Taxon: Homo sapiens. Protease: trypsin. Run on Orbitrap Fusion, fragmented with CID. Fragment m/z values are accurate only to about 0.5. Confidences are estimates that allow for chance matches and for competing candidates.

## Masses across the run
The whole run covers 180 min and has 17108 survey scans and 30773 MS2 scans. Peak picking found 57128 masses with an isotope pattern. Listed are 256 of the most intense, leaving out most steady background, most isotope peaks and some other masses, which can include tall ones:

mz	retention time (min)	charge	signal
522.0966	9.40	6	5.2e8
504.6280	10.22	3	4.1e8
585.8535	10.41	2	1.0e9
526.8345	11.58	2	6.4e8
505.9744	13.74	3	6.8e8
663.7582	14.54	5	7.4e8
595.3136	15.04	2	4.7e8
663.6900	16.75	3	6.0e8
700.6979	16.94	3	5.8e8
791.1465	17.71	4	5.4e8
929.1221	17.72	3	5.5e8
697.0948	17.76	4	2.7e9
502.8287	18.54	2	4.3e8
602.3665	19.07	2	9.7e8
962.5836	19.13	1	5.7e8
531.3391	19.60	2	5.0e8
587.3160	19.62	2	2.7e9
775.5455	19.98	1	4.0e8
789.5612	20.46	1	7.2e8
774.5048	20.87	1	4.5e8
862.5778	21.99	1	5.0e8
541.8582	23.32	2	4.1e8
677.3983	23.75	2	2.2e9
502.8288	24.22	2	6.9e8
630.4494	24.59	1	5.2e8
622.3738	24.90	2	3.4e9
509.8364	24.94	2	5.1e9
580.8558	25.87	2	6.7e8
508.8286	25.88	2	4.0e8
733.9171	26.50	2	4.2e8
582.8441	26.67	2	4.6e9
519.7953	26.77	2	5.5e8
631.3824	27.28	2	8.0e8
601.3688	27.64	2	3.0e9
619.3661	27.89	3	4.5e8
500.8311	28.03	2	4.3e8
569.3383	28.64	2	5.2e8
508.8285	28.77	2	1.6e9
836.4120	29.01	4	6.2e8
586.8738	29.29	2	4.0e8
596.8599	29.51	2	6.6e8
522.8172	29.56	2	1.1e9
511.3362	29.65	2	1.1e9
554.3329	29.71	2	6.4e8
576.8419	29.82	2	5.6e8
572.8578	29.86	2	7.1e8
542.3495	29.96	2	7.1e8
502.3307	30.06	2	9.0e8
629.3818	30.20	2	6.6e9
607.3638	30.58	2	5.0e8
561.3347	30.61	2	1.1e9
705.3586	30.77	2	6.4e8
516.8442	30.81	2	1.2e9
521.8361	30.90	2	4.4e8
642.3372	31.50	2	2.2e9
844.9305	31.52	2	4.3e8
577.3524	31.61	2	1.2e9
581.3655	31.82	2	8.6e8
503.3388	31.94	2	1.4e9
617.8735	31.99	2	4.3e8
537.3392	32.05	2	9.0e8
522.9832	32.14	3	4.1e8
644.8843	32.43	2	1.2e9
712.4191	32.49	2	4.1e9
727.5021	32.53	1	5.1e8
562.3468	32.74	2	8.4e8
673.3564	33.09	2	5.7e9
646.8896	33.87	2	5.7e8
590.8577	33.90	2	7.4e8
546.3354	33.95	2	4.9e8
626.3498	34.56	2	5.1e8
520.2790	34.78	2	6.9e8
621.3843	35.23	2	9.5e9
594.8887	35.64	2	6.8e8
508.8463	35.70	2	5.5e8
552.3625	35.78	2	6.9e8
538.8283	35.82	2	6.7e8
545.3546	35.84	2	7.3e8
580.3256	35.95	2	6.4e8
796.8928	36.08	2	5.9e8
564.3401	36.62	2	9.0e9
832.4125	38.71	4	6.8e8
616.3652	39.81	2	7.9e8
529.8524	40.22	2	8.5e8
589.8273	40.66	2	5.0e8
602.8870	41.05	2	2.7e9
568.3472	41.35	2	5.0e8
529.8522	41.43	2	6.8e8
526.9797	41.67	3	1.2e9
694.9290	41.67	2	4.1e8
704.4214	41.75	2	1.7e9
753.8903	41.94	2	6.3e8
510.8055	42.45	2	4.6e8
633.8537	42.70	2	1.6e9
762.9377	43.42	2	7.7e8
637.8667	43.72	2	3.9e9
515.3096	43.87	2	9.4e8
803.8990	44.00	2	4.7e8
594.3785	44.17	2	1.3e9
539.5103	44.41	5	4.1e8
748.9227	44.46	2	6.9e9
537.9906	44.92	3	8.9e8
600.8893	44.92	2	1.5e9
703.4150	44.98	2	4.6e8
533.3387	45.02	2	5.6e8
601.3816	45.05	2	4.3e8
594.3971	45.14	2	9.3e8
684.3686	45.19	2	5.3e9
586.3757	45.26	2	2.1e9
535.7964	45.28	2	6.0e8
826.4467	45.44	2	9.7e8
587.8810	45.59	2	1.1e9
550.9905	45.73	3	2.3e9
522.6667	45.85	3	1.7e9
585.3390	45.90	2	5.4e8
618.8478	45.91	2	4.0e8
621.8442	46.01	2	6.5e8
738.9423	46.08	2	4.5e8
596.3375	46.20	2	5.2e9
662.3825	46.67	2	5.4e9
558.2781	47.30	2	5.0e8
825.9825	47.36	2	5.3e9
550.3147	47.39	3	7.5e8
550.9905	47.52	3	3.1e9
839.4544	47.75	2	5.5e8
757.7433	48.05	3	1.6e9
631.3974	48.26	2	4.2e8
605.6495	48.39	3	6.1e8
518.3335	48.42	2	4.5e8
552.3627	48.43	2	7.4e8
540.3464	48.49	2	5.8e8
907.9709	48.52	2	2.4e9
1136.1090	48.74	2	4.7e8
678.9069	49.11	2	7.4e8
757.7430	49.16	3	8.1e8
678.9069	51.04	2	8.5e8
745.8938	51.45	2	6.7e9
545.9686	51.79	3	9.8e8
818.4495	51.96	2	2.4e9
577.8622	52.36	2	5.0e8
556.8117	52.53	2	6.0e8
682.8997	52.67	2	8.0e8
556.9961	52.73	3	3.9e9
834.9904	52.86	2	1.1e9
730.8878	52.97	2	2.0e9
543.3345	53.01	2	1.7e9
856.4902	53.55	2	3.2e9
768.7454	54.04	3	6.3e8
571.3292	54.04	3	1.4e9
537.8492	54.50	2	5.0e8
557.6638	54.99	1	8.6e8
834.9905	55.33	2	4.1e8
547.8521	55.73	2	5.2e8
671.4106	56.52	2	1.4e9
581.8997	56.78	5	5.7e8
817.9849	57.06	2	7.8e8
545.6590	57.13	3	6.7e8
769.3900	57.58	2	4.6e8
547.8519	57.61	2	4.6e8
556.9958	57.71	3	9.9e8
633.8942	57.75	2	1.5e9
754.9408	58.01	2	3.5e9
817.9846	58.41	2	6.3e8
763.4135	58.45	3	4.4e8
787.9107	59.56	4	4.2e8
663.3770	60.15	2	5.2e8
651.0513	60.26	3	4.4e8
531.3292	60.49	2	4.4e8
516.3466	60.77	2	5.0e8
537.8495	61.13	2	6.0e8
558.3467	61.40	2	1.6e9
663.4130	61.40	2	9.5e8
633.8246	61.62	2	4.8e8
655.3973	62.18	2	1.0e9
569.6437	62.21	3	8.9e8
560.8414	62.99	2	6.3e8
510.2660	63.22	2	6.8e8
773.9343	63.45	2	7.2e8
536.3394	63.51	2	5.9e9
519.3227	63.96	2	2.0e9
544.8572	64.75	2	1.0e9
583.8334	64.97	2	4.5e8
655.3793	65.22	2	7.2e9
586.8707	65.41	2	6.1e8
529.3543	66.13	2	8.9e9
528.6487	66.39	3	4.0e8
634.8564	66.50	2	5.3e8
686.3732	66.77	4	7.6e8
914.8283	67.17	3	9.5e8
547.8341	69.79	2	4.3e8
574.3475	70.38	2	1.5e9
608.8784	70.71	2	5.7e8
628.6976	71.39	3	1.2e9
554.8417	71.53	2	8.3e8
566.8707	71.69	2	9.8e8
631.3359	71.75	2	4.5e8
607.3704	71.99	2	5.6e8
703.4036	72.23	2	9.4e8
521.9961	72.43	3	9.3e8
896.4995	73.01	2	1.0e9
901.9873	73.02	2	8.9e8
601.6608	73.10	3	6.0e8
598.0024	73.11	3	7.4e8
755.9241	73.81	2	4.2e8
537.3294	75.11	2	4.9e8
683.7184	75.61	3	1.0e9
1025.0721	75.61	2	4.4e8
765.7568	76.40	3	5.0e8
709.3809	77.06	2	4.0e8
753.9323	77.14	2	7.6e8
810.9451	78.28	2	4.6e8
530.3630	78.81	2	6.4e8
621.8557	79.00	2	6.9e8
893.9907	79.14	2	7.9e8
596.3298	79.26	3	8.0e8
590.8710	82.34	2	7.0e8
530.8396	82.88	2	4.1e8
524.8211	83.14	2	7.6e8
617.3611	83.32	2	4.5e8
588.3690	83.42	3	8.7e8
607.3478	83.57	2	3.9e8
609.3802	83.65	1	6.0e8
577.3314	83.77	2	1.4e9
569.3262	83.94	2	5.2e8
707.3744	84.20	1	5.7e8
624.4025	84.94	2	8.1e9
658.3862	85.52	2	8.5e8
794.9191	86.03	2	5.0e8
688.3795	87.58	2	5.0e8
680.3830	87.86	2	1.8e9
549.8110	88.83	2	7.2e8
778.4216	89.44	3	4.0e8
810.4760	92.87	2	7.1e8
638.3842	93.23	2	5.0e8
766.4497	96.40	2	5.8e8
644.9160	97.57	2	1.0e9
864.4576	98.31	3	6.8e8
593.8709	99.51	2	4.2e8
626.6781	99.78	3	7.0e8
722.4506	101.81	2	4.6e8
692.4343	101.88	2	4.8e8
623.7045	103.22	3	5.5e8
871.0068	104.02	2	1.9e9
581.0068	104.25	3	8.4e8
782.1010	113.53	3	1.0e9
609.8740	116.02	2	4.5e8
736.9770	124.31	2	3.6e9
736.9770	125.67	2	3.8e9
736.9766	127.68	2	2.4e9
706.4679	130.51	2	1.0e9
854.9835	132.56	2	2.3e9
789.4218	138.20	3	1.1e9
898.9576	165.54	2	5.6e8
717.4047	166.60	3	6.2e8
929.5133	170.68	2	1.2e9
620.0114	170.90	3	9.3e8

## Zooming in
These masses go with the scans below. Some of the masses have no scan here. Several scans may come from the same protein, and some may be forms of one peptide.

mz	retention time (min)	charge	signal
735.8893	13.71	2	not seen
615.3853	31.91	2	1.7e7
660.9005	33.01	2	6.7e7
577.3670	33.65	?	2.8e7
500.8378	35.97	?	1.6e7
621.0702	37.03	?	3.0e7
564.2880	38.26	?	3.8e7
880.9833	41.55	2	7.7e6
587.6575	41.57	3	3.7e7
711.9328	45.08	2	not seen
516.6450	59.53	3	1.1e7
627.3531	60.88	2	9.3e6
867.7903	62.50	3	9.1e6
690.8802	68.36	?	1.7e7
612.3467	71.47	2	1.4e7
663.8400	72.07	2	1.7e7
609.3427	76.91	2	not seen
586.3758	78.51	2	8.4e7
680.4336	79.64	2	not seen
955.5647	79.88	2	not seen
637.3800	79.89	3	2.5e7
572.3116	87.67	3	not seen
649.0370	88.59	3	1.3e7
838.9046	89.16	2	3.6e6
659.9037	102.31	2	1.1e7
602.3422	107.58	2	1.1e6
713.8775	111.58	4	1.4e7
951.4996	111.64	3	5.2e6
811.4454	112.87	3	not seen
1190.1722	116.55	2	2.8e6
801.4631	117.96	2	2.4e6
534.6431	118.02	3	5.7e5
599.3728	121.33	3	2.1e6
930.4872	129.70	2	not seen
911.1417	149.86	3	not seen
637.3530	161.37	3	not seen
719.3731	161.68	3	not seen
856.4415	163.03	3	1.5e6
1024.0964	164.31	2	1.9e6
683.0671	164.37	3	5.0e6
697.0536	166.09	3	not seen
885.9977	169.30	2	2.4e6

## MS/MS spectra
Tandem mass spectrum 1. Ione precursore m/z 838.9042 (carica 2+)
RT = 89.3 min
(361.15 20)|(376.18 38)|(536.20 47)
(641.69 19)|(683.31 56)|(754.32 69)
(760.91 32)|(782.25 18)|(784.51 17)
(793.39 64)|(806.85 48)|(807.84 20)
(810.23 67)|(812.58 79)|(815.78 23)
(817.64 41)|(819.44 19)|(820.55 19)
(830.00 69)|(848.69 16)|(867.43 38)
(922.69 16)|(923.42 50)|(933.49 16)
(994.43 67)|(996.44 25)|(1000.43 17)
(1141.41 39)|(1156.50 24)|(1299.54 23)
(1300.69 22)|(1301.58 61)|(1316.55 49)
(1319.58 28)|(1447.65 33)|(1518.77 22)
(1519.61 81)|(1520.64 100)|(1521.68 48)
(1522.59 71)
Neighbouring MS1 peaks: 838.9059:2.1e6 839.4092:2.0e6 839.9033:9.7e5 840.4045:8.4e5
Top hit: (tmt)-MC(cam)C(cam)ELAFC(cam)K(tmt)
Est. probability: 0.99
Alternatives: -
Source protein: Disabled homolog 2-interacting protein (DAB2IP, Q5VWQ8) (or a close relative)
Fragment annotation: 361.15 [b1], 376.18 [y1], 536.20 [y2], 683.31 [y3], 754.32 [y4], 782.25 [a4], 810.23 [b4], 830.00 [p-H2O^2], 867.43 [y5], 923.42 [b5], 994.43 [b6], 996.44 [y6], 1141.41 [b7], 1156.50 [y7], 1299.54 [y8-NH3], 1300.69 [y8-NH3+i], 1301.58 [b8], 1316.55 [y8]

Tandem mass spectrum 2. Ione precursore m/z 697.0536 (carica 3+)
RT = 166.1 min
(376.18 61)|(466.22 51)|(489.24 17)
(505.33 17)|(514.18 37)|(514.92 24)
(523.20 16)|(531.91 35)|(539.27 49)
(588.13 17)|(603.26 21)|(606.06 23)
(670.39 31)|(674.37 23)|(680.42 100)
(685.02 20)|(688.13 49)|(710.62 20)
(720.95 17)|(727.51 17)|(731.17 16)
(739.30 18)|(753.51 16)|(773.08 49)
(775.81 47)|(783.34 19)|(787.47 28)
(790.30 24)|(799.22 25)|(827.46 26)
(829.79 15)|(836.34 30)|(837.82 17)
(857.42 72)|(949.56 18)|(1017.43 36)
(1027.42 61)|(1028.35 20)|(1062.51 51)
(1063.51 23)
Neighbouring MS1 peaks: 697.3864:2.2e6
Top hit: (tmt)-YQTITILPMEMYK(tmt)
Est. probability: 0.99
Alternatives: -
Source protein: Disabled homolog 2-interacting protein (DAB2IP, Q5VWQ8)
Fragment annotation: 376.18 [y1], 466.22 [b6-H2O^2 or y5^2], 505.33 [y6-H2O^2], 514.18 [y6^2], 531.91 [b7^2], 539.27 [y2], 670.39 [y3], 710.62 [b10^2], 775.81 [b11^2], 799.22 [y4], 836.34 [b5], 857.42 [b12^2], 949.56 [b6], 1027.42 [y6], 1028.35 [y6+i], 1062.51 [b7], 1063.51 [b7+i]

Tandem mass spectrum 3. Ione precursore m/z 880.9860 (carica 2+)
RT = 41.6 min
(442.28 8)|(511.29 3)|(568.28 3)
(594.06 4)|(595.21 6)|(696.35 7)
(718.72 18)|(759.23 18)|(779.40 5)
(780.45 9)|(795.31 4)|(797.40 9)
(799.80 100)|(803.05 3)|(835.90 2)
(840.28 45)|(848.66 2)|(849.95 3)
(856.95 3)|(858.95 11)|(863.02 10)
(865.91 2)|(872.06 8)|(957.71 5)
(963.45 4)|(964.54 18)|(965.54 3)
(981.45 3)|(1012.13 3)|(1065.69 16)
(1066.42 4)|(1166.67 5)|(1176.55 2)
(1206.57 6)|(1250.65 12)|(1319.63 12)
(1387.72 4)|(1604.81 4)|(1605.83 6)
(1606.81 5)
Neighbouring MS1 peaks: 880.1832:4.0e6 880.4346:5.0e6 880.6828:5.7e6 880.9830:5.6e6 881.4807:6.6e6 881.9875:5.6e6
Top hit: (tmt)-GSHGQTPSPGALPLGR
Est. probability: 0.99
Alternatives: -
Source protein: Synapsin-1 (SYN1, P17600)
Fragment annotation: 442.28 [y4], 511.29 [b3], 568.28 [b4], 696.35 [b5], 779.40 [b6-H2O], 780.45 [y8], 797.40 [b6], 872.06 [p-H2O^2], 963.45 [b8-H2O], 964.54 [y10], 965.54 [y10+i], 981.45 [b8], 1065.69 [y11], 1176.55 [y12-NH3], 1206.57 [b11], 1250.65 [y13], 1319.63 [b12], 1387.72 [y14]

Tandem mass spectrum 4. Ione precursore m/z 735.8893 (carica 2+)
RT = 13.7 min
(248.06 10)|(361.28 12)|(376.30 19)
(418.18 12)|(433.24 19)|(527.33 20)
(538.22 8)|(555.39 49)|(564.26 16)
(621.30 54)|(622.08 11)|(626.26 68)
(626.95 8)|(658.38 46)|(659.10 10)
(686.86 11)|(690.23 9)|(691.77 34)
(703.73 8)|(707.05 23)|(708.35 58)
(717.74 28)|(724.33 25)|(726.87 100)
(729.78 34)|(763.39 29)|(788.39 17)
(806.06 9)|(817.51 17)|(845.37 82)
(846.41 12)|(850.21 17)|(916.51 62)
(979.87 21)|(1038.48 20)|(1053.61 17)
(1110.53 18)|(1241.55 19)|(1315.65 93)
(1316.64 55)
Top hit: (tmt)-MGHAHSGMGK(tmt)
Est. probability: 0.99
Alternatives: -
Source protein: Synapsin-1 (SYN1, P17600)
Fragment annotation: 361.28 [b1], 376.30 [y1], 418.18 [b2], 433.24 [y2], 527.33 [a3 or y8^2], 538.22 [b3-NH3], 555.39 [b3], 564.26 [y3], 621.30 [y4], 626.26 [b4], 708.35 [y5], 726.87 [p-H2O^2], 763.39 [b5], 845.37 [y6], 846.41 [y6+i], 916.51 [y7], 1038.48 [b8], 1053.61 [y8], 1110.53 [y9]

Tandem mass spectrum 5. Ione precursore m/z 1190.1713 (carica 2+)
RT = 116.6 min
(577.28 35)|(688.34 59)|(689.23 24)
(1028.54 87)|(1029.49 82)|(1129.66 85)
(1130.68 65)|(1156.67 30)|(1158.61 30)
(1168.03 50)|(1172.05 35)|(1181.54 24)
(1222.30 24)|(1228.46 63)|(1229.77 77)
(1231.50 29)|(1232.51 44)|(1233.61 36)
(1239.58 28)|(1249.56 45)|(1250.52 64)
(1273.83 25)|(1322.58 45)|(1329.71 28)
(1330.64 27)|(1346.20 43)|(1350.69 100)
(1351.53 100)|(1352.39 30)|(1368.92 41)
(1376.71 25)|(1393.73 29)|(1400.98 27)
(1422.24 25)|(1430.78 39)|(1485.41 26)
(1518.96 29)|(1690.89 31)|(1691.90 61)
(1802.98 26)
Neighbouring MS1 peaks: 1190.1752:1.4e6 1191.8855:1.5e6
Top hit: (tmt)-LSGSNPYTTVTPQIINSK(tmt) via the M+1 peak
Est. probability: 0.80
Alternatives: -
Source protein: Alpha-actinin-4 (ACTN4, O43707), if the peptide is right
Fragment annotation: 577.28 [y3], 688.34 [b5], 689.23 [b5+i], 1028.54 [y7], 1129.66 [y8], 1130.68 [y8+i], 1181.54 [p-NH3^2], 1231.50 [b10-H2O], 1249.56 [b10], 1329.71 [y10], 1330.64 [y10+i], 1350.69 [b11], 1351.53 [b11+i], 1430.78 [y11], 1690.89 [y13]

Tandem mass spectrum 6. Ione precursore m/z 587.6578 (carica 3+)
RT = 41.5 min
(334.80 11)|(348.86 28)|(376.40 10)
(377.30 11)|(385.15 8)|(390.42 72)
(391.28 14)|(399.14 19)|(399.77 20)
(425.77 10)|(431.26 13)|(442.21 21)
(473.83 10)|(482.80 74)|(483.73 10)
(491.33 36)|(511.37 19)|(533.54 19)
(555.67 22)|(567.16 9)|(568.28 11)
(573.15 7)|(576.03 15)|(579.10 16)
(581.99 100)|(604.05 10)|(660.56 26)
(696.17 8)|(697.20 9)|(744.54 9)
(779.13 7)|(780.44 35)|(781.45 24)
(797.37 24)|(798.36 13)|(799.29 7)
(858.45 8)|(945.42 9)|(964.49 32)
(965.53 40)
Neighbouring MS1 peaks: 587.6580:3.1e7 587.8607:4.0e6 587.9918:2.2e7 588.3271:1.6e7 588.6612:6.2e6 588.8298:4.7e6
Same neutral mass as scan 3, at another charge and at about the same time. Shared peaks include that scan's b3, b6, y4, y8 and y10.
Top hit: (tmt)-GSHGQTPSPGALPLGR
Est. probability: 0.90
Alternatives: -
Source protein: Synapsin-1 (SYN1, P17600)
Fragment annotation: 348.86 [b5^2], 390.42 [y8^2 or b6-H2O^2], 399.14 [b6^2], 442.21 [y4], 482.80 [y10^2], 491.33 [b8^2], 511.37 [b3], 533.54 [y11^2], 568.28 [b4 or b10^2], 581.99 [p-H2O^3], 604.05 [b11^2], 660.56 [b12^2], 780.44 [y8], 797.37 [b6], 798.36 [b6+i], 964.49 [y10]

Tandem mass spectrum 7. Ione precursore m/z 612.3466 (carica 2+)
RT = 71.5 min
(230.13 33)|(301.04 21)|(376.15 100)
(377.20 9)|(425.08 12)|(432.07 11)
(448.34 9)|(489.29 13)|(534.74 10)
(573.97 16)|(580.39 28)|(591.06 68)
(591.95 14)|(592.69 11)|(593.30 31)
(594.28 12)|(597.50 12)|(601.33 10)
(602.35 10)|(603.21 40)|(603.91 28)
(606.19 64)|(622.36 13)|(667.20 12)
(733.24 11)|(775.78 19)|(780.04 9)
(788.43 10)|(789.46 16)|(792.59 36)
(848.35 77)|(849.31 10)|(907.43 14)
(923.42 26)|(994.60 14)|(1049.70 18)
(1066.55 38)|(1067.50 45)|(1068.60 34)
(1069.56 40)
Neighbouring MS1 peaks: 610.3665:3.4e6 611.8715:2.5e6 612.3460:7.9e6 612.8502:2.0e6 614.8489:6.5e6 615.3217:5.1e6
Top hit: (tmt)-AMGIMDK(tmt)
Est. probability: 0.99
Alternatives: -
Source protein: Nipped-B-like protein (NIPBL, Q6KC79)
Fragment annotation: 301.04 [b1], 376.15 [y1], 377.20 [y1+i], 432.07 [b2], 489.29 [b3], 603.21 [p-H2O^2], 622.36 [y3], 733.24 [b5], 792.59 [y5], 848.35 [b6], 849.31 [b6+i], 923.42 [y6]

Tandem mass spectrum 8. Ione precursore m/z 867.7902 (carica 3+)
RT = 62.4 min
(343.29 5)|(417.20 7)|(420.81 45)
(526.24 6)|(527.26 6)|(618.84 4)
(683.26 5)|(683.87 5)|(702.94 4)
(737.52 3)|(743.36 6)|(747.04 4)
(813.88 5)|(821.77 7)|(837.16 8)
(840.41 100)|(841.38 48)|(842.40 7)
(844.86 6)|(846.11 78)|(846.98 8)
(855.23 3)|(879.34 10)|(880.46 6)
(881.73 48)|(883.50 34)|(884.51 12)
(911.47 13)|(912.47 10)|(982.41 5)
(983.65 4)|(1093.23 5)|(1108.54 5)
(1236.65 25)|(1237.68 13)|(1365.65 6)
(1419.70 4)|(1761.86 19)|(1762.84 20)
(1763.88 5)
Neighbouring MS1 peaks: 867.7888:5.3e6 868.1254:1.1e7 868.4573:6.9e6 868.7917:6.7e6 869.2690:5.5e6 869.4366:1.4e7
Top hit: (tmt)-LPSPTSAPQQPASQAAPPTQGQGR
Est. probability: 0.90
Alternatives: -
Source protein: Synapsin-1 (SYN1, P17600)
Fragment annotation: 343.29 [b1], 417.20 [y4], 420.81 [y8^2], 618.84 [b10^2], 683.26 [y14^2], 702.94 [b12^2], 737.52 [b13-H2O^2], 743.36 [y7], 837.16 [b15-H2O^2], 840.41 [y8], 841.38 [y8+i], 846.11 [b15^2], 881.73 [b16^2], 883.50 [b7], 884.51 [b7+i], 911.47 [y9], 912.47 [y9+i], 982.41 [y10], 1093.23 [b20^2], 1108.54 [b9], 1236.65 [b10], 1237.68 [b10+i], 1365.65 [y14], 1761.86 [b16], 1762.84 [b16+i]

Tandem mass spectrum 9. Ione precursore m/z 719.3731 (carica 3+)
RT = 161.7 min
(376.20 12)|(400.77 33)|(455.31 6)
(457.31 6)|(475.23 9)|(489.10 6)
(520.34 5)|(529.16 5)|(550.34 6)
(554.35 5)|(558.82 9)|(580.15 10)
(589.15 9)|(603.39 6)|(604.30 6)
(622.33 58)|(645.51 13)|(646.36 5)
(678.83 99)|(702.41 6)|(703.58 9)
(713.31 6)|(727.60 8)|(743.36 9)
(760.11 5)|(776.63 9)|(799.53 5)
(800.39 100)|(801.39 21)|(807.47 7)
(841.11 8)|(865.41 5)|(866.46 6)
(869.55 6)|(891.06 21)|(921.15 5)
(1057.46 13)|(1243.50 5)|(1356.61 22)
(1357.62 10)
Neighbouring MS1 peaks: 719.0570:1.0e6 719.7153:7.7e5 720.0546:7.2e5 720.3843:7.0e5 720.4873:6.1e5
Top hit: unknown

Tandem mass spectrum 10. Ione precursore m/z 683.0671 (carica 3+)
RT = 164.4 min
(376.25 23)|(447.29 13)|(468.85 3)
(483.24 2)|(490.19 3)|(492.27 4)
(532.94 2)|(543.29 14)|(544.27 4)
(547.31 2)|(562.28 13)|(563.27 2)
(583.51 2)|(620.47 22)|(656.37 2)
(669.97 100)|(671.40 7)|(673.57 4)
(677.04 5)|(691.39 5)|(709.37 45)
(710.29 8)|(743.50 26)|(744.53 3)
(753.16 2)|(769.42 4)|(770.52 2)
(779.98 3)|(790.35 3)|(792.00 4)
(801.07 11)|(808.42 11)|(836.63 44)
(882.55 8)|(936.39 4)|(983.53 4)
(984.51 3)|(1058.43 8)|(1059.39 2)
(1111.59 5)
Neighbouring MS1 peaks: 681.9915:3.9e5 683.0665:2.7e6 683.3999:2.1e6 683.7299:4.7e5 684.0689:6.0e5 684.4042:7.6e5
Top hit: (tmt)-LTVPELTQQVFDAK(tmt)
Est. probability: 0.99
Alternatives: -
Source protein: Tubulin beta chain (TUBB, P07437)
Fragment annotation: 376.25 [y1], 447.29 [y2], 468.85 [y6^2], 483.24 [b7-H2O^2], 492.27 [b7^2], 532.94 [y7^2], 543.29 [b3], 547.31 [b8-H2O^2], 562.28 [y3], 563.27 [y3+i], 583.51 [y8^2], 620.47 [b9^2], 669.97 [b10^2], 691.39 [y4-H2O], 709.37 [y4], 710.29 [y4+i], 743.50 [b11^2], 769.42 [b5], 770.52 [b5+i], 790.35 [y5-H2O], 792.00 [b12-H2O^2], 801.07 [b12^2], 808.42 [y5], 836.63 [b13^2], 882.55 [b6], 936.39 [y6], 983.53 [b7], 984.51 [b7+i], 1111.59 [b8]

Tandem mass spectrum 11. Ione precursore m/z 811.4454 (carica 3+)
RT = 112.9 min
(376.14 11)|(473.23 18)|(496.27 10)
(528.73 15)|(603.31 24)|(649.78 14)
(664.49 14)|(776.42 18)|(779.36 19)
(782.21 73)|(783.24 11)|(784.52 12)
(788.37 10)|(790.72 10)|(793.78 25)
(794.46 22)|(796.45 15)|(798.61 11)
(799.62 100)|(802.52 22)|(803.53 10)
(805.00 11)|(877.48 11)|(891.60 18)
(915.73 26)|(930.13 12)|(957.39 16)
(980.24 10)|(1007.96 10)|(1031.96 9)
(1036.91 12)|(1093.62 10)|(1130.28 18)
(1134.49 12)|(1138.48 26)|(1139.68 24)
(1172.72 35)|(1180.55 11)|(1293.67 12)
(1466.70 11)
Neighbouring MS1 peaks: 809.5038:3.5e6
Top hit: (tmt)-MGGQPAFTDLEVITNRPK(tmt)
Est. probability: 0.90
Alternatives: -
Source protein: A-kinase anchor protein 9 (AKAP9, Q99996)
Fragment annotation: 376.14 [y1], 473.23 [y2], 528.73 [y7^2], 603.31 [b4], 649.78 [y9^2], 915.73 [y14^2], 957.39 [y6], 1007.96 [y16^2], 1036.91 [y17^2], 1134.49 [b9]

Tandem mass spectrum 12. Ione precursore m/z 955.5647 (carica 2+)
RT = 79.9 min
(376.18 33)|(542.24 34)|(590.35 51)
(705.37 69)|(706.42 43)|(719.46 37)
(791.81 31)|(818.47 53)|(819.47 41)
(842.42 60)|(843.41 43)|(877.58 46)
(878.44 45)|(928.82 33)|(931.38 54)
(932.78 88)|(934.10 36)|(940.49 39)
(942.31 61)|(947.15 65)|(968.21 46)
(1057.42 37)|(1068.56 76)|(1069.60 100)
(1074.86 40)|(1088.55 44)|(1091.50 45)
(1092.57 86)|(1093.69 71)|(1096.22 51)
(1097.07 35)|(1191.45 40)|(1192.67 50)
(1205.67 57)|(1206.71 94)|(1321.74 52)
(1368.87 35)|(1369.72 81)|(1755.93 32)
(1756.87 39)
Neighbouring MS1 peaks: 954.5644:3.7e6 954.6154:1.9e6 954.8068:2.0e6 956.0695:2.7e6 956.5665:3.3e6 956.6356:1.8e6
Top hit: (tmt)-VNVYHHLVETLK(tmt)
Est. probability: 0.99
Alternatives: -
Source protein: Glutathione hydrolase 5 proenzyme (GGT5, P36269)
Fragment annotation: 376.18 [y1], 542.24 [b3], 590.35 [y3], 705.37 [b4], 719.46 [y4], 818.47 [y5], 842.42 [b5], 931.38 [y6], 1068.56 [y7], 1092.57 [b7], 1093.69 [b7+i], 1205.67 [y8], 1368.87 [y9]

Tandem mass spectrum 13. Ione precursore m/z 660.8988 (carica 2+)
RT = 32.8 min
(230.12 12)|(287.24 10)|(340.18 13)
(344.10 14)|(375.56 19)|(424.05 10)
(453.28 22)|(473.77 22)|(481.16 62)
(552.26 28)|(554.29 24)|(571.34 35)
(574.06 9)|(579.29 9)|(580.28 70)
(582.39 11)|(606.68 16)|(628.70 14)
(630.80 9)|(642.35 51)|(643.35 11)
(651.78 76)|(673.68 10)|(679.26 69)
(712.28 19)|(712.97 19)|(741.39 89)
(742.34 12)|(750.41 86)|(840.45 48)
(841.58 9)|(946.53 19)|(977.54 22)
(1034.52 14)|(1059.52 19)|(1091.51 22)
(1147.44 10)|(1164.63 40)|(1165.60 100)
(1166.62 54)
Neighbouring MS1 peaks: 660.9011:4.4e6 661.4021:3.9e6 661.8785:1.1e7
Top hit: (tmt)-GGHVVAPVLSR
Est. probability: 0.99
Alternatives: -
Source protein: Glutathione hydrolase 5 proenzyme (GGT5, P36269)
Fragment annotation: 287.24 [b1], 340.18 [b5^2], 344.10 [b2], 453.28 [a3], 473.77 [b8^2], 481.16 [b3], 552.26 [a4], 554.29 [y5-NH3], 571.34 [y5], 580.28 [b4], 642.35 [y6], 643.35 [y6+i], 651.78 [p-H2O^2], 679.26 [b5], 741.39 [y7], 742.34 [y7+i], 750.41 [b6], 840.45 [y8], 841.58 [y8+i], 946.53 [b8], 977.54 [y9], 1034.52 [y10], 1059.52 [b9]

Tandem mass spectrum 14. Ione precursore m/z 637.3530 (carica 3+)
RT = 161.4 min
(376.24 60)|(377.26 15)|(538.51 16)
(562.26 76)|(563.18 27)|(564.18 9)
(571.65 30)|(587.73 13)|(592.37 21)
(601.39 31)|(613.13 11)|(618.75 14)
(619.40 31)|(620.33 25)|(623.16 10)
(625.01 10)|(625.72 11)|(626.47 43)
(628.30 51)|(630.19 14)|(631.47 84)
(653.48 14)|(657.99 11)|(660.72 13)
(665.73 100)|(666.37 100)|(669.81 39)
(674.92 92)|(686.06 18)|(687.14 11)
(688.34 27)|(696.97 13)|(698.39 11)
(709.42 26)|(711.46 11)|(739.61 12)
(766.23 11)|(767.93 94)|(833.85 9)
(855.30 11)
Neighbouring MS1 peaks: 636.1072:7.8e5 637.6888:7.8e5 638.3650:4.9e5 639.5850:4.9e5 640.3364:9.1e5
Top hit: (tmt)-TPFLPADETFWK(tmt)
Est. probability: 0.90
Alternatives: -
Source protein: C-C chemokine receptor-like 2 (CCRL2, O00421)
Fragment annotation: 376.24 [y1], 377.26 [y1+i], 562.26 [y2], 592.37 [b9-H2O^2], 601.39 [b9^2], 631.47 [p-H2O^3], 674.92 [b10^2], 688.34 [b4], 709.42 [y3], 767.93 [b11^2]

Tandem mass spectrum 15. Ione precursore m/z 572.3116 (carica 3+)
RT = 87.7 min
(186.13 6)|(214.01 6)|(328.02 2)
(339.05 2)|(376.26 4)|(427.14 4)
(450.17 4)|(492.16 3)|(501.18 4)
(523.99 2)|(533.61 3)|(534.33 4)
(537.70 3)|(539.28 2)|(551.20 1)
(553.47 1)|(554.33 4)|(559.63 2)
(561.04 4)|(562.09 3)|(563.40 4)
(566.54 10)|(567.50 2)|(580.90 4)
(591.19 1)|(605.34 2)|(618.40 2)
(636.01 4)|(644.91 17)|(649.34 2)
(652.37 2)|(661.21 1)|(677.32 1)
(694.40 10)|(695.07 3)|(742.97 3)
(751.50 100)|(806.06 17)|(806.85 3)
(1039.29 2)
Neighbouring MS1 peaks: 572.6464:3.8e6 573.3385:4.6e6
Top hit: NVNVQNFHISWK(tmt)
Est. probability: 0.99
Alternatives: -
Source protein: Alpha-actinin-4 (ACTN4, O43707)
Fragment annotation: 186.13 [a2], 214.01 [b2], 376.26 [y1], 427.14 [b4], 450.17 [y5^2], 523.99 [y6^2], 533.61 [b9^2], 566.54 [p-H2O^3], 580.90 [y7^2], 644.91 [y8^2], 649.34 [y3], 694.40 [y9^2], 751.50 [y10^2]

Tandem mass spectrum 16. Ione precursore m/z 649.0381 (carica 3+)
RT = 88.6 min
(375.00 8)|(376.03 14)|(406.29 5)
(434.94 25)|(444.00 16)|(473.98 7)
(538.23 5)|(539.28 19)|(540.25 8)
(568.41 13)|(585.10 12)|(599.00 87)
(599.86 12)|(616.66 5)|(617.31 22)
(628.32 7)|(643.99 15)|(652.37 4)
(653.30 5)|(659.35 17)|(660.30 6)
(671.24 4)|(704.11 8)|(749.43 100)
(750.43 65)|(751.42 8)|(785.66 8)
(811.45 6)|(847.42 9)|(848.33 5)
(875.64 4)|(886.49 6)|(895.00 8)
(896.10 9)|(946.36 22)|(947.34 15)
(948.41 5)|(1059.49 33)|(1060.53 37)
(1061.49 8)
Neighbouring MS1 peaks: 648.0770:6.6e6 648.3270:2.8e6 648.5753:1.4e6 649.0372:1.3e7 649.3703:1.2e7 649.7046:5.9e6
Top hit: (tmt)-QVSDMGVIHPLYK(tmt)
Est. probability: 0.99
Alternatives: -
Source protein: Beta-sarcoglycan (SGCB, Q16585)
Fragment annotation: 444.00 [y5^2], 539.28 [y2], 540.25 [y2+i], 599.00 [b9^2], 643.99 [y9^2], 652.37 [y3], 659.35 [b4], 660.30 [b4+i], 704.11 [b11^2], 749.43 [y4], 847.42 [b6], 848.33 [b6+i], 886.49 [y5], 946.36 [b7], 947.34 [b7+i], 1059.49 [b8]

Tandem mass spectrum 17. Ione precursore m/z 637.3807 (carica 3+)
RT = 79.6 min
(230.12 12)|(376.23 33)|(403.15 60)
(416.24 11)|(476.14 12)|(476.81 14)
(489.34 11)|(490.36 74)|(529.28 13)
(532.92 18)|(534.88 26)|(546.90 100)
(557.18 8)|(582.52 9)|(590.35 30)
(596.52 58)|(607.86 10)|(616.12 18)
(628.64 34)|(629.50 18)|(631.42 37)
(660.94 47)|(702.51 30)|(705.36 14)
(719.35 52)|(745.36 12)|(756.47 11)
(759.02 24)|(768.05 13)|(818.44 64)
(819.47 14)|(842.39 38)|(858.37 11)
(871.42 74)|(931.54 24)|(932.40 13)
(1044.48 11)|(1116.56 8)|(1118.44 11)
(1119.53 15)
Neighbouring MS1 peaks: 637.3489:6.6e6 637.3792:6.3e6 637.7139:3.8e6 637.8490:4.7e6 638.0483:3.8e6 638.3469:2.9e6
Same neutral mass as scan 12, in a different charge state and at about the same time. The peaks in common include that scan's b4, b5, y1, y3, y4, y5 and y6.
Top hit: (tmt)-VNVYHHLVETLK(tmt)
Est. probability: 0.99
Alternatives: -
Source protein: Glutathione hydrolase 5 proenzyme (GGT5, P36269)
Fragment annotation: 376.23 [y1], 489.34 [y2], 490.36 [b6^2], 534.88 [y7^2], 546.90 [b7^2], 590.35 [y3], 596.52 [b8^2], 631.42 [p-H2O^3], 660.94 [b9^2], 702.51 [b10-H2O^2], 705.36 [b4], 719.35 [y4], 759.02 [b11-H2O^2], 768.05 [b11^2], 818.44 [y5], 819.47 [y5+i], 842.39 [b5], 931.54 [y6], 932.40 [y6+i]

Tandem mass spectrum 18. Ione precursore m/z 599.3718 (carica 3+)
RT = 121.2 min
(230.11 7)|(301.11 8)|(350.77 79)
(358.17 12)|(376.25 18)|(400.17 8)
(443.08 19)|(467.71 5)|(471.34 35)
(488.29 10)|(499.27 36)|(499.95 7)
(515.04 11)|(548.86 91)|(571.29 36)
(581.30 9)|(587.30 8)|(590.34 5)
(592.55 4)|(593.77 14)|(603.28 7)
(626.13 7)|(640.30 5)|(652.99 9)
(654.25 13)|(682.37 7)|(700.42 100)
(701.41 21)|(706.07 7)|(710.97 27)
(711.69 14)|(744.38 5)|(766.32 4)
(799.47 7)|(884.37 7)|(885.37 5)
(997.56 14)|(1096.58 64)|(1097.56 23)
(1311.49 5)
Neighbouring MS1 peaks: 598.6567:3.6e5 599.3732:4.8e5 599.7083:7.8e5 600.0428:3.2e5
Top hit: (tmt)-QIGENLIVPGGIK(tmt)
Est. probability: 0.99
Alternatives: -
Source protein: Dihydropyrimidinase-related protein 4 (DPYSL4, O14531)
Fragment annotation: 350.77 [y5^2], 358.17 [b1], 376.25 [y1], 400.17 [y6^2], 443.08 [b6^2], 471.34 [b2 or y2-H2O], 499.27 [b7^2], 548.86 [b8^2], 603.28 [y4], 640.30 [b4-NH3], 654.25 [b11^2], 682.37 [y5-H2O], 700.42 [y5], 701.41 [y5+i], 710.97 [b12^2 or y12-H2O^2], 799.47 [y6], 884.37 [b6], 997.56 [b7], 1096.58 [b8], 1097.56 [b8+i]

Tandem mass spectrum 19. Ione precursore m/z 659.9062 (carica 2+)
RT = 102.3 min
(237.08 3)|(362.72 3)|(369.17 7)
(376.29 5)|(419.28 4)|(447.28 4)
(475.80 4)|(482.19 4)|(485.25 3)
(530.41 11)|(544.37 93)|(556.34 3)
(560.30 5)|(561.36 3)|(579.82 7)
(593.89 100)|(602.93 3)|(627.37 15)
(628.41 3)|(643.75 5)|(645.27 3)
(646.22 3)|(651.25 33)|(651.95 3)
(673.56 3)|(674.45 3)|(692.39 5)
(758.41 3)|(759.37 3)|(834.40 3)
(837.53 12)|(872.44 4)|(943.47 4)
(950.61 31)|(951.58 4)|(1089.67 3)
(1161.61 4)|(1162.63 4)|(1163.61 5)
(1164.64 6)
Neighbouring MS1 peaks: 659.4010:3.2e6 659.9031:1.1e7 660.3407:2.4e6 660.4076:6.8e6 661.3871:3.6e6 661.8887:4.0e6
Top hit: (tmt)-AAIAAPILHVN
Est. probability: 0.99
Alternatives: -
Source protein: Glutathione hydrolase 5 proenzyme (GGT5, P36269)
Fragment annotation: 369.17 [y3], 482.19 [y4], 485.25 [b3], 544.37 [b9^2], 556.34 [b4], 593.89 [b10^2], 627.37 [b5], 628.41 [b5+i], 651.25 [p-H2O^2], 674.45 [y6-H2O], 692.39 [y6], 834.40 [y8], 837.53 [b7], 950.61 [b8], 951.58 [b8+i]

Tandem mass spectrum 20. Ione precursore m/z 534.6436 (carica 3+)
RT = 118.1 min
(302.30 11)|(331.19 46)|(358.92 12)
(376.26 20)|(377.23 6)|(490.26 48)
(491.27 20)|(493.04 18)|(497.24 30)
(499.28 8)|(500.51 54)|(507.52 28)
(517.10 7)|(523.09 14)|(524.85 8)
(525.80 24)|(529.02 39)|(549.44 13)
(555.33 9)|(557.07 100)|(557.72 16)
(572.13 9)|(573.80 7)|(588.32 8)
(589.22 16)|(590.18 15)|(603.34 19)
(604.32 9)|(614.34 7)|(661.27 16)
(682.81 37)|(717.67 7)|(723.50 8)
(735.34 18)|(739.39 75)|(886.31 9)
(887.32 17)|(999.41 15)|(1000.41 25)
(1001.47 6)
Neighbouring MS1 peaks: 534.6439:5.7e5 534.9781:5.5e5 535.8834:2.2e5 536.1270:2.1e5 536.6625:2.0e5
Top hit: SPSSMVPSILINK(tmt)
Est. probability: 0.99
Alternatives: -
Source protein: Glutathione hydrolase 5 proenzyme (GGT5, P36269)
Fragment annotation: 302.30 [y3^2], 376.26 [y1], 377.23 [y1+i], 490.26 [y2], 491.27 [y2+i], 500.51 [b10^2], 507.52 [y7^2], 557.07 [y8^2 or b11^2], 589.22 [b6], 603.34 [y3], 604.32 [y3+i], 886.31 [b9], 999.41 [b10]

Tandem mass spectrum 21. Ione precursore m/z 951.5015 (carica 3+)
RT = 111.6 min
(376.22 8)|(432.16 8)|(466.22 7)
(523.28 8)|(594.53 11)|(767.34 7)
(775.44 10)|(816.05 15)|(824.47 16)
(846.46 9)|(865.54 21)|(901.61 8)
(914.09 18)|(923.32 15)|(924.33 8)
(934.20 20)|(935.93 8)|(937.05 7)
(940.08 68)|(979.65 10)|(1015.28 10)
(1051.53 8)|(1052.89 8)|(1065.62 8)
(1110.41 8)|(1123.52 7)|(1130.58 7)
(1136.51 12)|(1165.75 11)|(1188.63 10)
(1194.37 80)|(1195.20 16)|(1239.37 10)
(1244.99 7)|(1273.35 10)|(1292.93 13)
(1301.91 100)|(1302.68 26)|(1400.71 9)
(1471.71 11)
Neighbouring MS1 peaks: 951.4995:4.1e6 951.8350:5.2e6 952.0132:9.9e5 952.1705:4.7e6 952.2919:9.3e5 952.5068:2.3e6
Top hit: LHGGTPANFLDVGGGATVHQVTEAFK(tmt)
Est. probability: 0.99
Alternatives: -
Source protein: Succinate--CoA ligase [ADP-forming] subunit beta, mitochondrial (SUCLA2, Q9P2R7)
Fragment annotation: 376.22 [y1], 466.22 [b5], 523.28 [y2], 594.53 [y3], 816.05 [y14^2], 824.47 [y5], 865.54 [y15^2], 901.61 [b19^2], 914.09 [y25^3 or y16-H2O^2], 923.32 [y16^2 or y6], 979.65 [y17^2], 1015.28 [b21^2], 1051.53 [y7], 1052.89 [y18^2], 1065.62 [b22^2], 1110.41 [y19^2], 1123.52 [b11], 1165.75 [b24^2], 1188.63 [y8], 1194.37 [y21^2], 1239.37 [b25^2], 1244.99 [y22^2], 1273.35 [y23^2], 1292.93 [y24-H2O^2], 1301.91 [y24^2]

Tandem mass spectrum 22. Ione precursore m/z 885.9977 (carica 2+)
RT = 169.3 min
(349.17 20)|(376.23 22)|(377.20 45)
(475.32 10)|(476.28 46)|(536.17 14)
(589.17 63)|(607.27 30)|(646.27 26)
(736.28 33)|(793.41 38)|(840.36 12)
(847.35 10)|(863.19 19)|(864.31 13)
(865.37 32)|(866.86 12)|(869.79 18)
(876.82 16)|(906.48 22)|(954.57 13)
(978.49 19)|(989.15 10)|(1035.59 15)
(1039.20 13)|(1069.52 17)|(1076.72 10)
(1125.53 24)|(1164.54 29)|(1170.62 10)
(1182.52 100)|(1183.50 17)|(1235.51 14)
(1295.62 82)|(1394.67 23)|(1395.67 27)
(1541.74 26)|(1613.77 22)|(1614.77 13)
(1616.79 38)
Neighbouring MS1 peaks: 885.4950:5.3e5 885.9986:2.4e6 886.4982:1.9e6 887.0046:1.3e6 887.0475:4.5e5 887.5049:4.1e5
Top hit: (tmt)-FVIGFIEEAC(cam)K(tmt)
Est. probability: 0.99
Alternatives: -
Source protein: Symplekin (SYMPK, Q92797)
Fragment annotation: 349.17 [a1], 376.23 [y1], 377.20 [b1], 476.28 [b2], 536.17 [y2], 589.17 [y3-H2O or b3], 607.27 [y3], 646.27 [b4], 736.28 [y4], 793.41 [b5], 847.35 [y5-H2O], 865.37 [y5], 876.82 [p-H2O^2], 906.48 [b6], 978.49 [y6], 1035.59 [b7], 1125.53 [y7], 1164.54 [b8], 1182.52 [y8], 1183.50 [y8+i], 1235.51 [b9], 1295.62 [y9], 1394.67 [y10], 1395.67 [b10]

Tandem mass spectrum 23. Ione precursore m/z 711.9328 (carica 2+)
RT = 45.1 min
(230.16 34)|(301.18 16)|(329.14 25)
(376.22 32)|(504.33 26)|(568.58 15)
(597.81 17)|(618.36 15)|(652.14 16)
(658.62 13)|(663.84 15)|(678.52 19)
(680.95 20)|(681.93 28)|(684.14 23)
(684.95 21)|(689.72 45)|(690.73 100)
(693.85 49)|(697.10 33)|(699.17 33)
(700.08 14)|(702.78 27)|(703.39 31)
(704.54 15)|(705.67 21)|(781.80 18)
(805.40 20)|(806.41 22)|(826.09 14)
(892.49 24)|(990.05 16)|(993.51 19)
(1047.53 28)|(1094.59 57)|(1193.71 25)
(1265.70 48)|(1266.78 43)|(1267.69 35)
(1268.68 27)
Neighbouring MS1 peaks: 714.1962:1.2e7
Top hit: (tmt)-VTTSTSLQK(tmt)
Est. probability: 0.99
Alternatives: -
Source protein: Huntingtin-interacting protein 1-related protein (HIP1R, O75146)
Fragment annotation: 301.18 [a1], 329.14 [b1], 376.22 [y1], 504.33 [y2], 618.36 [b4], 702.78 [p-H2O^2], 805.40 [y5], 806.41 [b6], 892.49 [y6], 993.51 [y7], 1047.53 [b8], 1094.59 [y8]

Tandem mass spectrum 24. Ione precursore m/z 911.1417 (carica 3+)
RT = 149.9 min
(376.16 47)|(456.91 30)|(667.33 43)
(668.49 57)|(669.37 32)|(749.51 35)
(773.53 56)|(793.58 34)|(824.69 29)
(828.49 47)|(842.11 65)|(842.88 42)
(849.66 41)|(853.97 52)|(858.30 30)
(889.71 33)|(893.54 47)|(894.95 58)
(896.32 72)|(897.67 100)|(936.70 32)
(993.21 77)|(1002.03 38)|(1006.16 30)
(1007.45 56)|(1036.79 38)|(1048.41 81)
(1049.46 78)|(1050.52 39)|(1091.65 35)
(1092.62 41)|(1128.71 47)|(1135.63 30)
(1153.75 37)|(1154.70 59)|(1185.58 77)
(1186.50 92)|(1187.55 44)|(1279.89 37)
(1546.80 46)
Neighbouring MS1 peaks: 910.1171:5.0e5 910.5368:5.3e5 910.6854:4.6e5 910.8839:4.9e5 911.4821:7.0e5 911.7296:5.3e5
Top hit: (tmt)-LSFGDTLQVQNIHGAFNALGGADR via the M+1 peak
Est. probability: 0.30
Alternatives: (tmt)-LSFGDTLQVQN(deam)IHGAFNALGGADR (0.15); (tmt)-LSFGDTLQ(deam)VQNIHGAFNALGGADR (0.10); (tmt)-LSFGDTLQVQ(deam)NIHGAFNALGGADR (0.10)
Source protein: Endoplasmic reticulum-Golgi intermediate compartment protein 1 (ERGIC1, Q969X5), if the peptide is right
Fragment annotation, assuming the first: 749.51 [b5], 773.53 [y8 or b12^2], 842.11 [b13^2], 1036.79 [b17^2], 1048.41 [y11], 1091.65 [b8], 1128.71 [b19^2], 1185.58 [y12 or b21^2]

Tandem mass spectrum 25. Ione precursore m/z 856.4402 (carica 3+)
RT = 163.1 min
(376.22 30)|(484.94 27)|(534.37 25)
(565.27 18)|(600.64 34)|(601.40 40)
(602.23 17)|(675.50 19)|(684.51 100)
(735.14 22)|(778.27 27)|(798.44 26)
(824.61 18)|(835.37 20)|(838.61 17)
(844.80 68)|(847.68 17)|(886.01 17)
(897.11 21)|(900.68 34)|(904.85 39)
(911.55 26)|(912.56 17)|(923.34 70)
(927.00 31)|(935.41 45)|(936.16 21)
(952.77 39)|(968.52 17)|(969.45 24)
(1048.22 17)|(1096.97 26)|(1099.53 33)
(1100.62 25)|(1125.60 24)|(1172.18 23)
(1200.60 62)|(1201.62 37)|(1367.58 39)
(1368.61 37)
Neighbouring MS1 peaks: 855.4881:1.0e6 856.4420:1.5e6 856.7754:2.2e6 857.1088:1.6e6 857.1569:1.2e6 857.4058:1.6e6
Top hit: (tmt)-LQMPVLGMTPADDFC(cam)QGTK(tmt)
Est. probability: 0.99
Alternatives: -
Source protein: Dihydropyrimidinase-related protein 4 (DPYSL4, O14531)
Fragment annotation: 376.22 [y1], 534.37 [y3], 600.64 [b9^2 or y8^2], 684.51 [y10^2], 735.14 [y11^2], 798.44 [b5], 911.55 [b6], 912.56 [b6+i], 935.41 [y15^2], 968.52 [b7], 969.45 [y6], 1096.97 [b18^2], 1099.53 [b8], 1100.62 [b8+i], 1200.60 [b9], 1201.62 [b9+i], 1367.58 [y10], 1368.61 [y10+i]

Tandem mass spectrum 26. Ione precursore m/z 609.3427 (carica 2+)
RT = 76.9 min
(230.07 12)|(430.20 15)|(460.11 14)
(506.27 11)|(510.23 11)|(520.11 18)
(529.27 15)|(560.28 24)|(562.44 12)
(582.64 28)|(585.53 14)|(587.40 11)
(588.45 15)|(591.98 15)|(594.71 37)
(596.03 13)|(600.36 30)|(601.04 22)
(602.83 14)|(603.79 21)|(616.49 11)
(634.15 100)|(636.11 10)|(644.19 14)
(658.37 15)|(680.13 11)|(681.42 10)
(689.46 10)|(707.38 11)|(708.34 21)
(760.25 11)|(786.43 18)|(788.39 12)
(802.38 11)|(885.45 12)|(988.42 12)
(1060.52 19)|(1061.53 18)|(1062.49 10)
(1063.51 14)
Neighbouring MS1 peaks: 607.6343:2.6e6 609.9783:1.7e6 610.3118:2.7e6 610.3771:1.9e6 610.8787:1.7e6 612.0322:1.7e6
Top hit: (tmt)-WIEQVTGR
Est. probability: 0.75
Alternatives: -
Source protein: LIM and calponin homology domains-containing protein 1 (LIMCH1, Q9UPQ0), if the peptide is right
Fragment annotation: 529.27 [b2], 560.28 [y5], 600.36 [p-H2O^2], 658.37 [b3], 689.46 [y6], 786.43 [b4], 802.38 [y7], 885.45 [b5]

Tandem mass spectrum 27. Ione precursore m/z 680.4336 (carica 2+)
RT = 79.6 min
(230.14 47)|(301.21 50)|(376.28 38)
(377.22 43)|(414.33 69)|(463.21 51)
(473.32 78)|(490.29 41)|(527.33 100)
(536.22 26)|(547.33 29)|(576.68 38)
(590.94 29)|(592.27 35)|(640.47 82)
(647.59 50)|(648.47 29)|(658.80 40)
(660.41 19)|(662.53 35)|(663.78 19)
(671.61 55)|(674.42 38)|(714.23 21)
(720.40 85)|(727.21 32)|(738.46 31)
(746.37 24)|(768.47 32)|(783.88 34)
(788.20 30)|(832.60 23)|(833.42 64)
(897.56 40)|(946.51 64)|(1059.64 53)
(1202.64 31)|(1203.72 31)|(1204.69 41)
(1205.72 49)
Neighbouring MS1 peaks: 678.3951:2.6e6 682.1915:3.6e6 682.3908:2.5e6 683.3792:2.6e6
Top hit: (tmt)-ALLIQESK(tmt)
Est. probability: 0.99
Alternatives: -
Source protein: E3 ubiquitin-protein ligase UBR3 (UBR3, Q6ZT12)
Fragment annotation: 301.21 [b1], 376.28 [y1], 414.33 [b2], 463.21 [y2], 527.33 [b3], 592.27 [y3], 640.47 [b4], 671.61 [p-H2O^2], 720.40 [y4], 768.47 [b5], 833.42 [y5], 897.56 [b6], 946.51 [y6], 1059.64 [y7]

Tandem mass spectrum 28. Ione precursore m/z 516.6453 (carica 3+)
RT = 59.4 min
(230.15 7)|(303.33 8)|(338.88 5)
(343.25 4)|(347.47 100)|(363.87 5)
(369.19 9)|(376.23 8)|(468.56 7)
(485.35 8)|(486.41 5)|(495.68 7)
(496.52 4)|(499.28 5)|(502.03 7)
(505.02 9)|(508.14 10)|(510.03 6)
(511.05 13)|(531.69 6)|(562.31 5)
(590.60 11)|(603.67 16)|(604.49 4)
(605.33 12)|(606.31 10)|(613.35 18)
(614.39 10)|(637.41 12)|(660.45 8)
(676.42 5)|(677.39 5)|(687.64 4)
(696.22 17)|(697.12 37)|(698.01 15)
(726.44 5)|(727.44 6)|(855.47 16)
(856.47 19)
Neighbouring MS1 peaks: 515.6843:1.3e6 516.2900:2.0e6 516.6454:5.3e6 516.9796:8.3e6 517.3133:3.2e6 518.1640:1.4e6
Top hit: (tmt)-LAAQLEAPRPPR
Est. probability: 0.99
Alternatives: -
Source protein: Protein phosphatase Slingshot homolog 3 (SSH3, Q8TE77)
Fragment annotation: 343.25 [b1], 347.47 [y6^2], 369.19 [y3], 485.35 [b3], 508.14 [y4-NH3], 511.05 [p-H2O^3], 590.60 [b9^2], 603.67 [y11^2], 605.33 [y5-NH3], 613.35 [b4], 687.64 [b11^2], 726.44 [b5], 855.47 [b6]

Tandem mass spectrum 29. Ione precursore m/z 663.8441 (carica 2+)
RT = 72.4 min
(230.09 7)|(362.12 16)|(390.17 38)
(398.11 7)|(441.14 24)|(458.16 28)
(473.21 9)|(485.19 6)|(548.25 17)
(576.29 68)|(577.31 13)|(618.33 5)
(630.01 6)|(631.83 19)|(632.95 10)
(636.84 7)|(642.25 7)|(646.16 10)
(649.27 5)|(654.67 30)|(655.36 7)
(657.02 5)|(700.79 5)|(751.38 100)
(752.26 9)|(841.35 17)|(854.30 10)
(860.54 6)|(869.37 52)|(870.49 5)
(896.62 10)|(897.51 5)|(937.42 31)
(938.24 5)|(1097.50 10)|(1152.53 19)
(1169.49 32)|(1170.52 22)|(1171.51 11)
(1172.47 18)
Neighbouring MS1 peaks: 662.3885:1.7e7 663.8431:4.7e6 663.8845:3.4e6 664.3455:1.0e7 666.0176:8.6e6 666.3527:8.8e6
Top hit: (tmt)-C(cam)WPPVPGER
Est. probability: 0.80
Alternatives: -
Source protein: Glutathione hydrolase 5 proenzyme (GGT5, P36269), if the peptide is right
Fragment annotation: 230.09 [y4^2], 362.12 [a1], 390.17 [b1], 441.14 [y4-NH3], 458.16 [y4], 548.25 [a2], 576.29 [b2], 577.31 [b2+i], 654.67 [p-H2O^2], 751.38 [y7], 752.26 [y7+i], 869.37 [b5], 870.49 [b5+i], 937.42 [y8], 938.24 [y8+i], 1152.53 [b8]

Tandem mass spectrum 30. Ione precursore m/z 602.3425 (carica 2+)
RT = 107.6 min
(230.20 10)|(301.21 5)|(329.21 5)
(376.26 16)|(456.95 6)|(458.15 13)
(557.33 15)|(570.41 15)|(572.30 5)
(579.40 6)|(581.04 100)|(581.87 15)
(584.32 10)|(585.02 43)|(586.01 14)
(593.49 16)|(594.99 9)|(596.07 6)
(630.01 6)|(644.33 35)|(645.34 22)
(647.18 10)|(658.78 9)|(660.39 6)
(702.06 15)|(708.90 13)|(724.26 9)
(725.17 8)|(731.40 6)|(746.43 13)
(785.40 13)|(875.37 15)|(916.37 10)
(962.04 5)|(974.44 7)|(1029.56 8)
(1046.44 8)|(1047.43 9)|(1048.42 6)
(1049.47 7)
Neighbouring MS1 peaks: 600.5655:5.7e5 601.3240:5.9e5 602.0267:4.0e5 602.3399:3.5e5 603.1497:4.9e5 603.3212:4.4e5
Top hit: (tmt)-VEVPMMLR
Est. probability: 0.99
Alternatives: -
Source protein: Tyrosine-protein phosphatase non-receptor type 14 (PTPN14, Q15678)
Fragment annotation: 301.21 [a1], 329.21 [b1], 458.15 [b2], 557.33 [b3], 593.49 [p-H2O^2], 647.18 [y5], 746.43 [y6], 785.40 [b5], 875.37 [y7], 916.37 [b6], 1029.56 [b7]

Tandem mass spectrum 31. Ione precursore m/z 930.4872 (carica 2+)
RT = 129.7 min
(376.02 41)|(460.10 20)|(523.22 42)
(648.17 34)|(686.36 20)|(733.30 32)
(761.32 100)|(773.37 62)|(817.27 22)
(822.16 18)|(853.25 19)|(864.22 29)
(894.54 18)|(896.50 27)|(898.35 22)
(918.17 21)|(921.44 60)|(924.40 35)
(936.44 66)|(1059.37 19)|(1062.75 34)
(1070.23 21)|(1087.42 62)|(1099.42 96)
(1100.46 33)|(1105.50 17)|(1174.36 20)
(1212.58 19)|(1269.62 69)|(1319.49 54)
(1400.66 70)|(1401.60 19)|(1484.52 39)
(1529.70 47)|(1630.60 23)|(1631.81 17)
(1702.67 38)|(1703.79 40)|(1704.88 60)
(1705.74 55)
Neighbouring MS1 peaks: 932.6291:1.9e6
Top hit: (tmt)-TEMGLYYSYFK(tmt)
Est. probability: 0.99
Alternatives: -
Source protein: Protein C-mannosyl-transferase DPY19L1 (DPY19L1, Q2PZI1) (or a close relative)
Fragment annotation: 376.02 [y1], 460.10 [b2], 523.22 [y2], 648.17 [b4], 686.36 [y3], 761.32 [b5], 773.37 [y4], 921.44 [p-H2O^2], 924.40 [b6], 936.44 [y5], 1059.37 [a7], 1087.42 [b7], 1099.42 [y6], 1100.46 [y6+i], 1174.36 [b8], 1212.58 [y7], 1269.62 [y8], 1319.49 [b9-H2O], 1400.66 [y9], 1401.60 [y9+i], 1484.52 [b10], 1529.70 [y10]

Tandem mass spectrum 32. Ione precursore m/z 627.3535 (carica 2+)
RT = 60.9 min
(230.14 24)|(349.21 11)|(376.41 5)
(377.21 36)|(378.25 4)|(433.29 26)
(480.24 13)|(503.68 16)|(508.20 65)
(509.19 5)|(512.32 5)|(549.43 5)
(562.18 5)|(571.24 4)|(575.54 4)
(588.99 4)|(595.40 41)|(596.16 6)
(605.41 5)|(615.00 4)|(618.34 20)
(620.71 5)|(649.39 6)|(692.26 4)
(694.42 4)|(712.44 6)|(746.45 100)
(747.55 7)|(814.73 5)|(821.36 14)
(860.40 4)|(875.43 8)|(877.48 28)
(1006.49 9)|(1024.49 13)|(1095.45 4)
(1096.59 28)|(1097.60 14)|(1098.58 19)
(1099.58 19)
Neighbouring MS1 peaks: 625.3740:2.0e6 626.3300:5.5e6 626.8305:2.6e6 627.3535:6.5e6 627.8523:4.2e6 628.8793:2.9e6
Top hit: (tmt)-FMPSEGK(tmt)
Est. probability: 0.99
Alternatives: -
Source protein: Alpha-actinin-4 (ACTN4, O43707) (or a close relative)
Fragment annotation: 349.21 [a1], 376.41 [y1], 377.21 [b1], 378.25 [b1+i], 433.29 [y2], 480.24 [a2], 508.20 [b2], 509.19 [b2+i], 605.41 [b3], 618.34 [p-H2O^2], 649.39 [y4], 692.26 [b4], 746.45 [y5], 747.55 [y5+i], 821.36 [b5], 877.48 [y6]

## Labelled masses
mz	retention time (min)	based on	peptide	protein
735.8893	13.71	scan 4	(tmt)-MGHAHSGMGK(tmt)	SYN1
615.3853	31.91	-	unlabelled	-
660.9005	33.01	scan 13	(tmt)-GGHVVAPVLSR	GGT5
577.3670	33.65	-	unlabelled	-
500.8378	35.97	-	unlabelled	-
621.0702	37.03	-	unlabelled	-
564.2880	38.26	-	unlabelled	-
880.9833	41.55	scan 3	(tmt)-GSHGQTPSPGALPLGR	SYN1
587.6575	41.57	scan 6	(tmt)-GSHGQTPSPGALPLGR	SYN1
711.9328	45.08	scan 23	(tmt)-VTTSTSLQK(tmt)	HIP1R
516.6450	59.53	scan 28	(tmt)-LAAQLEAPRPPR	SSH3
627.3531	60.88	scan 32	(tmt)-FMPSEGK(tmt)	ACTN4 (or a close relative)
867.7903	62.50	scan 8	(tmt)-LPSPTSAPQQPASQAAPPTQGQGR	SYN1
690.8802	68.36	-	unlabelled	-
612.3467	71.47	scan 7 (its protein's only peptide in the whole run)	(tmt)-AMGIMDK(tmt)	NIPBL (rests on one peptide)
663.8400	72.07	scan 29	(tmt)-C(cam)WPPVPGER (uncertain)	GGT5, if the peptide is right
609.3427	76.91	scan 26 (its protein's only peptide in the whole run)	(tmt)-WIEQVTGR (uncertain)	LIMCH1, if the peptide is right (rests on one peptide)
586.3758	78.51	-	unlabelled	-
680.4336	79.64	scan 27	(tmt)-ALLIQESK(tmt)	UBR3
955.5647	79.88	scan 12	(tmt)-VNVYHHLVETLK(tmt)	GGT5
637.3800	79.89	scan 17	(tmt)-VNVYHHLVETLK(tmt)	GGT5
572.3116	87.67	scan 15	NVNVQNFHISWK(tmt)	ACTN4
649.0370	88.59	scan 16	(tmt)-QVSDMGVIHPLYK(tmt)	SGCB
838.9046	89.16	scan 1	(tmt)-MC(cam)C(cam)ELAFC(cam)K(tmt)	DAB2IP (or a close relative)
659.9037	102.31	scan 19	(tmt)-AAIAAPILHVN	GGT5
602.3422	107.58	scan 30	(tmt)-VEVPMMLR	PTPN14
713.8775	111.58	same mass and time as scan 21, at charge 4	LHGGTPANFLDVGGGATVHQVTEAFK(tmt)	SUCLA2
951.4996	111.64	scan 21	LHGGTPANFLDVGGGATVHQVTEAFK(tmt)	SUCLA2
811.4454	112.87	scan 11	(tmt)-MGGQPAFTDLEVITNRPK(tmt)	AKAP9
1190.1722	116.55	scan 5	(tmt)-LSGSNPYTTVTPQIINSK(tmt) via the M+1 peak (uncertain)	ACTN4, if the peptide is right
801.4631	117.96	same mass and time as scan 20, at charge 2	SPSSMVPSILINK(tmt)	GGT5
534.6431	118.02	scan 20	SPSSMVPSILINK(tmt)	GGT5
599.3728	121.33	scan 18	(tmt)-QIGENLIVPGGIK(tmt)	DPYSL4
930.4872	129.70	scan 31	(tmt)-TEMGLYYSYFK(tmt)	DPY19L1 (or a close relative)
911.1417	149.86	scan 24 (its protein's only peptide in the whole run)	(tmt)-LSFGDTLQVQNIHGAFNALGGADR via the M+1 peak (only a guess)	ERGIC1, if the peptide is right (rests on one peptide)
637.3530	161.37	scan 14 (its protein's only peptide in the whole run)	(tmt)-TPFLPADETFWK(tmt)	CCRL2 (rests on one peptide)
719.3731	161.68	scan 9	unlabelled	-
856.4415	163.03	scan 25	(tmt)-LQMPVLGMTPADDFC(cam)QGTK(tmt)	DPYSL4
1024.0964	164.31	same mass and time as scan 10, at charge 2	(tmt)-LTVPELTQQVFDAK(tmt)	TUBB
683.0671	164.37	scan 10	(tmt)-LTVPELTQQVFDAK(tmt)	TUBB
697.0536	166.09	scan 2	(tmt)-YQTITILPMEMYK(tmt)	DAB2IP
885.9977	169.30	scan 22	(tmt)-FVIGFIEEAC(cam)K(tmt)	SYMPK

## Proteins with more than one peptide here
- Scans 1 and 2: 2 peptides of Disabled homolog 2-interacting protein (DAB2IP, Q5VWQ8). These scans cover residues 334-346 and 473-481 of its 1189 residues. 1 of the peptides could also come from a close relative.
- Scans 3, 4, 6 and 8: 3 peptides of Synapsin-1 (SYN1, P17600). These scans cover residues 270-279, 431-446 and 508-531 of its 705 residues.
- Scans 12, 13, 17, 19 and 20: 4 peptides of Glutathione hydrolase 5 proenzyme (GGT5, P36269). These scans cover residues 172-182, 316-327, 467-479 and 515-525 of its 586 residues. Scan 29 may belong here too.
- Scans 15 and 32: 2 peptides of Alpha-actinin-4 (ACTN4, O43707). These scans cover residues 182-193 and 372-378 of its 911 residues. 1 of the peptides could also come from a close relative. Scan 5 may belong here too.
- Scans 18 and 25: 2 peptides of Dihydropyrimidinase-related protein 4 (DPYSL4, O14531). These scans cover residues 44-56 and 76-94 of its 572 residues.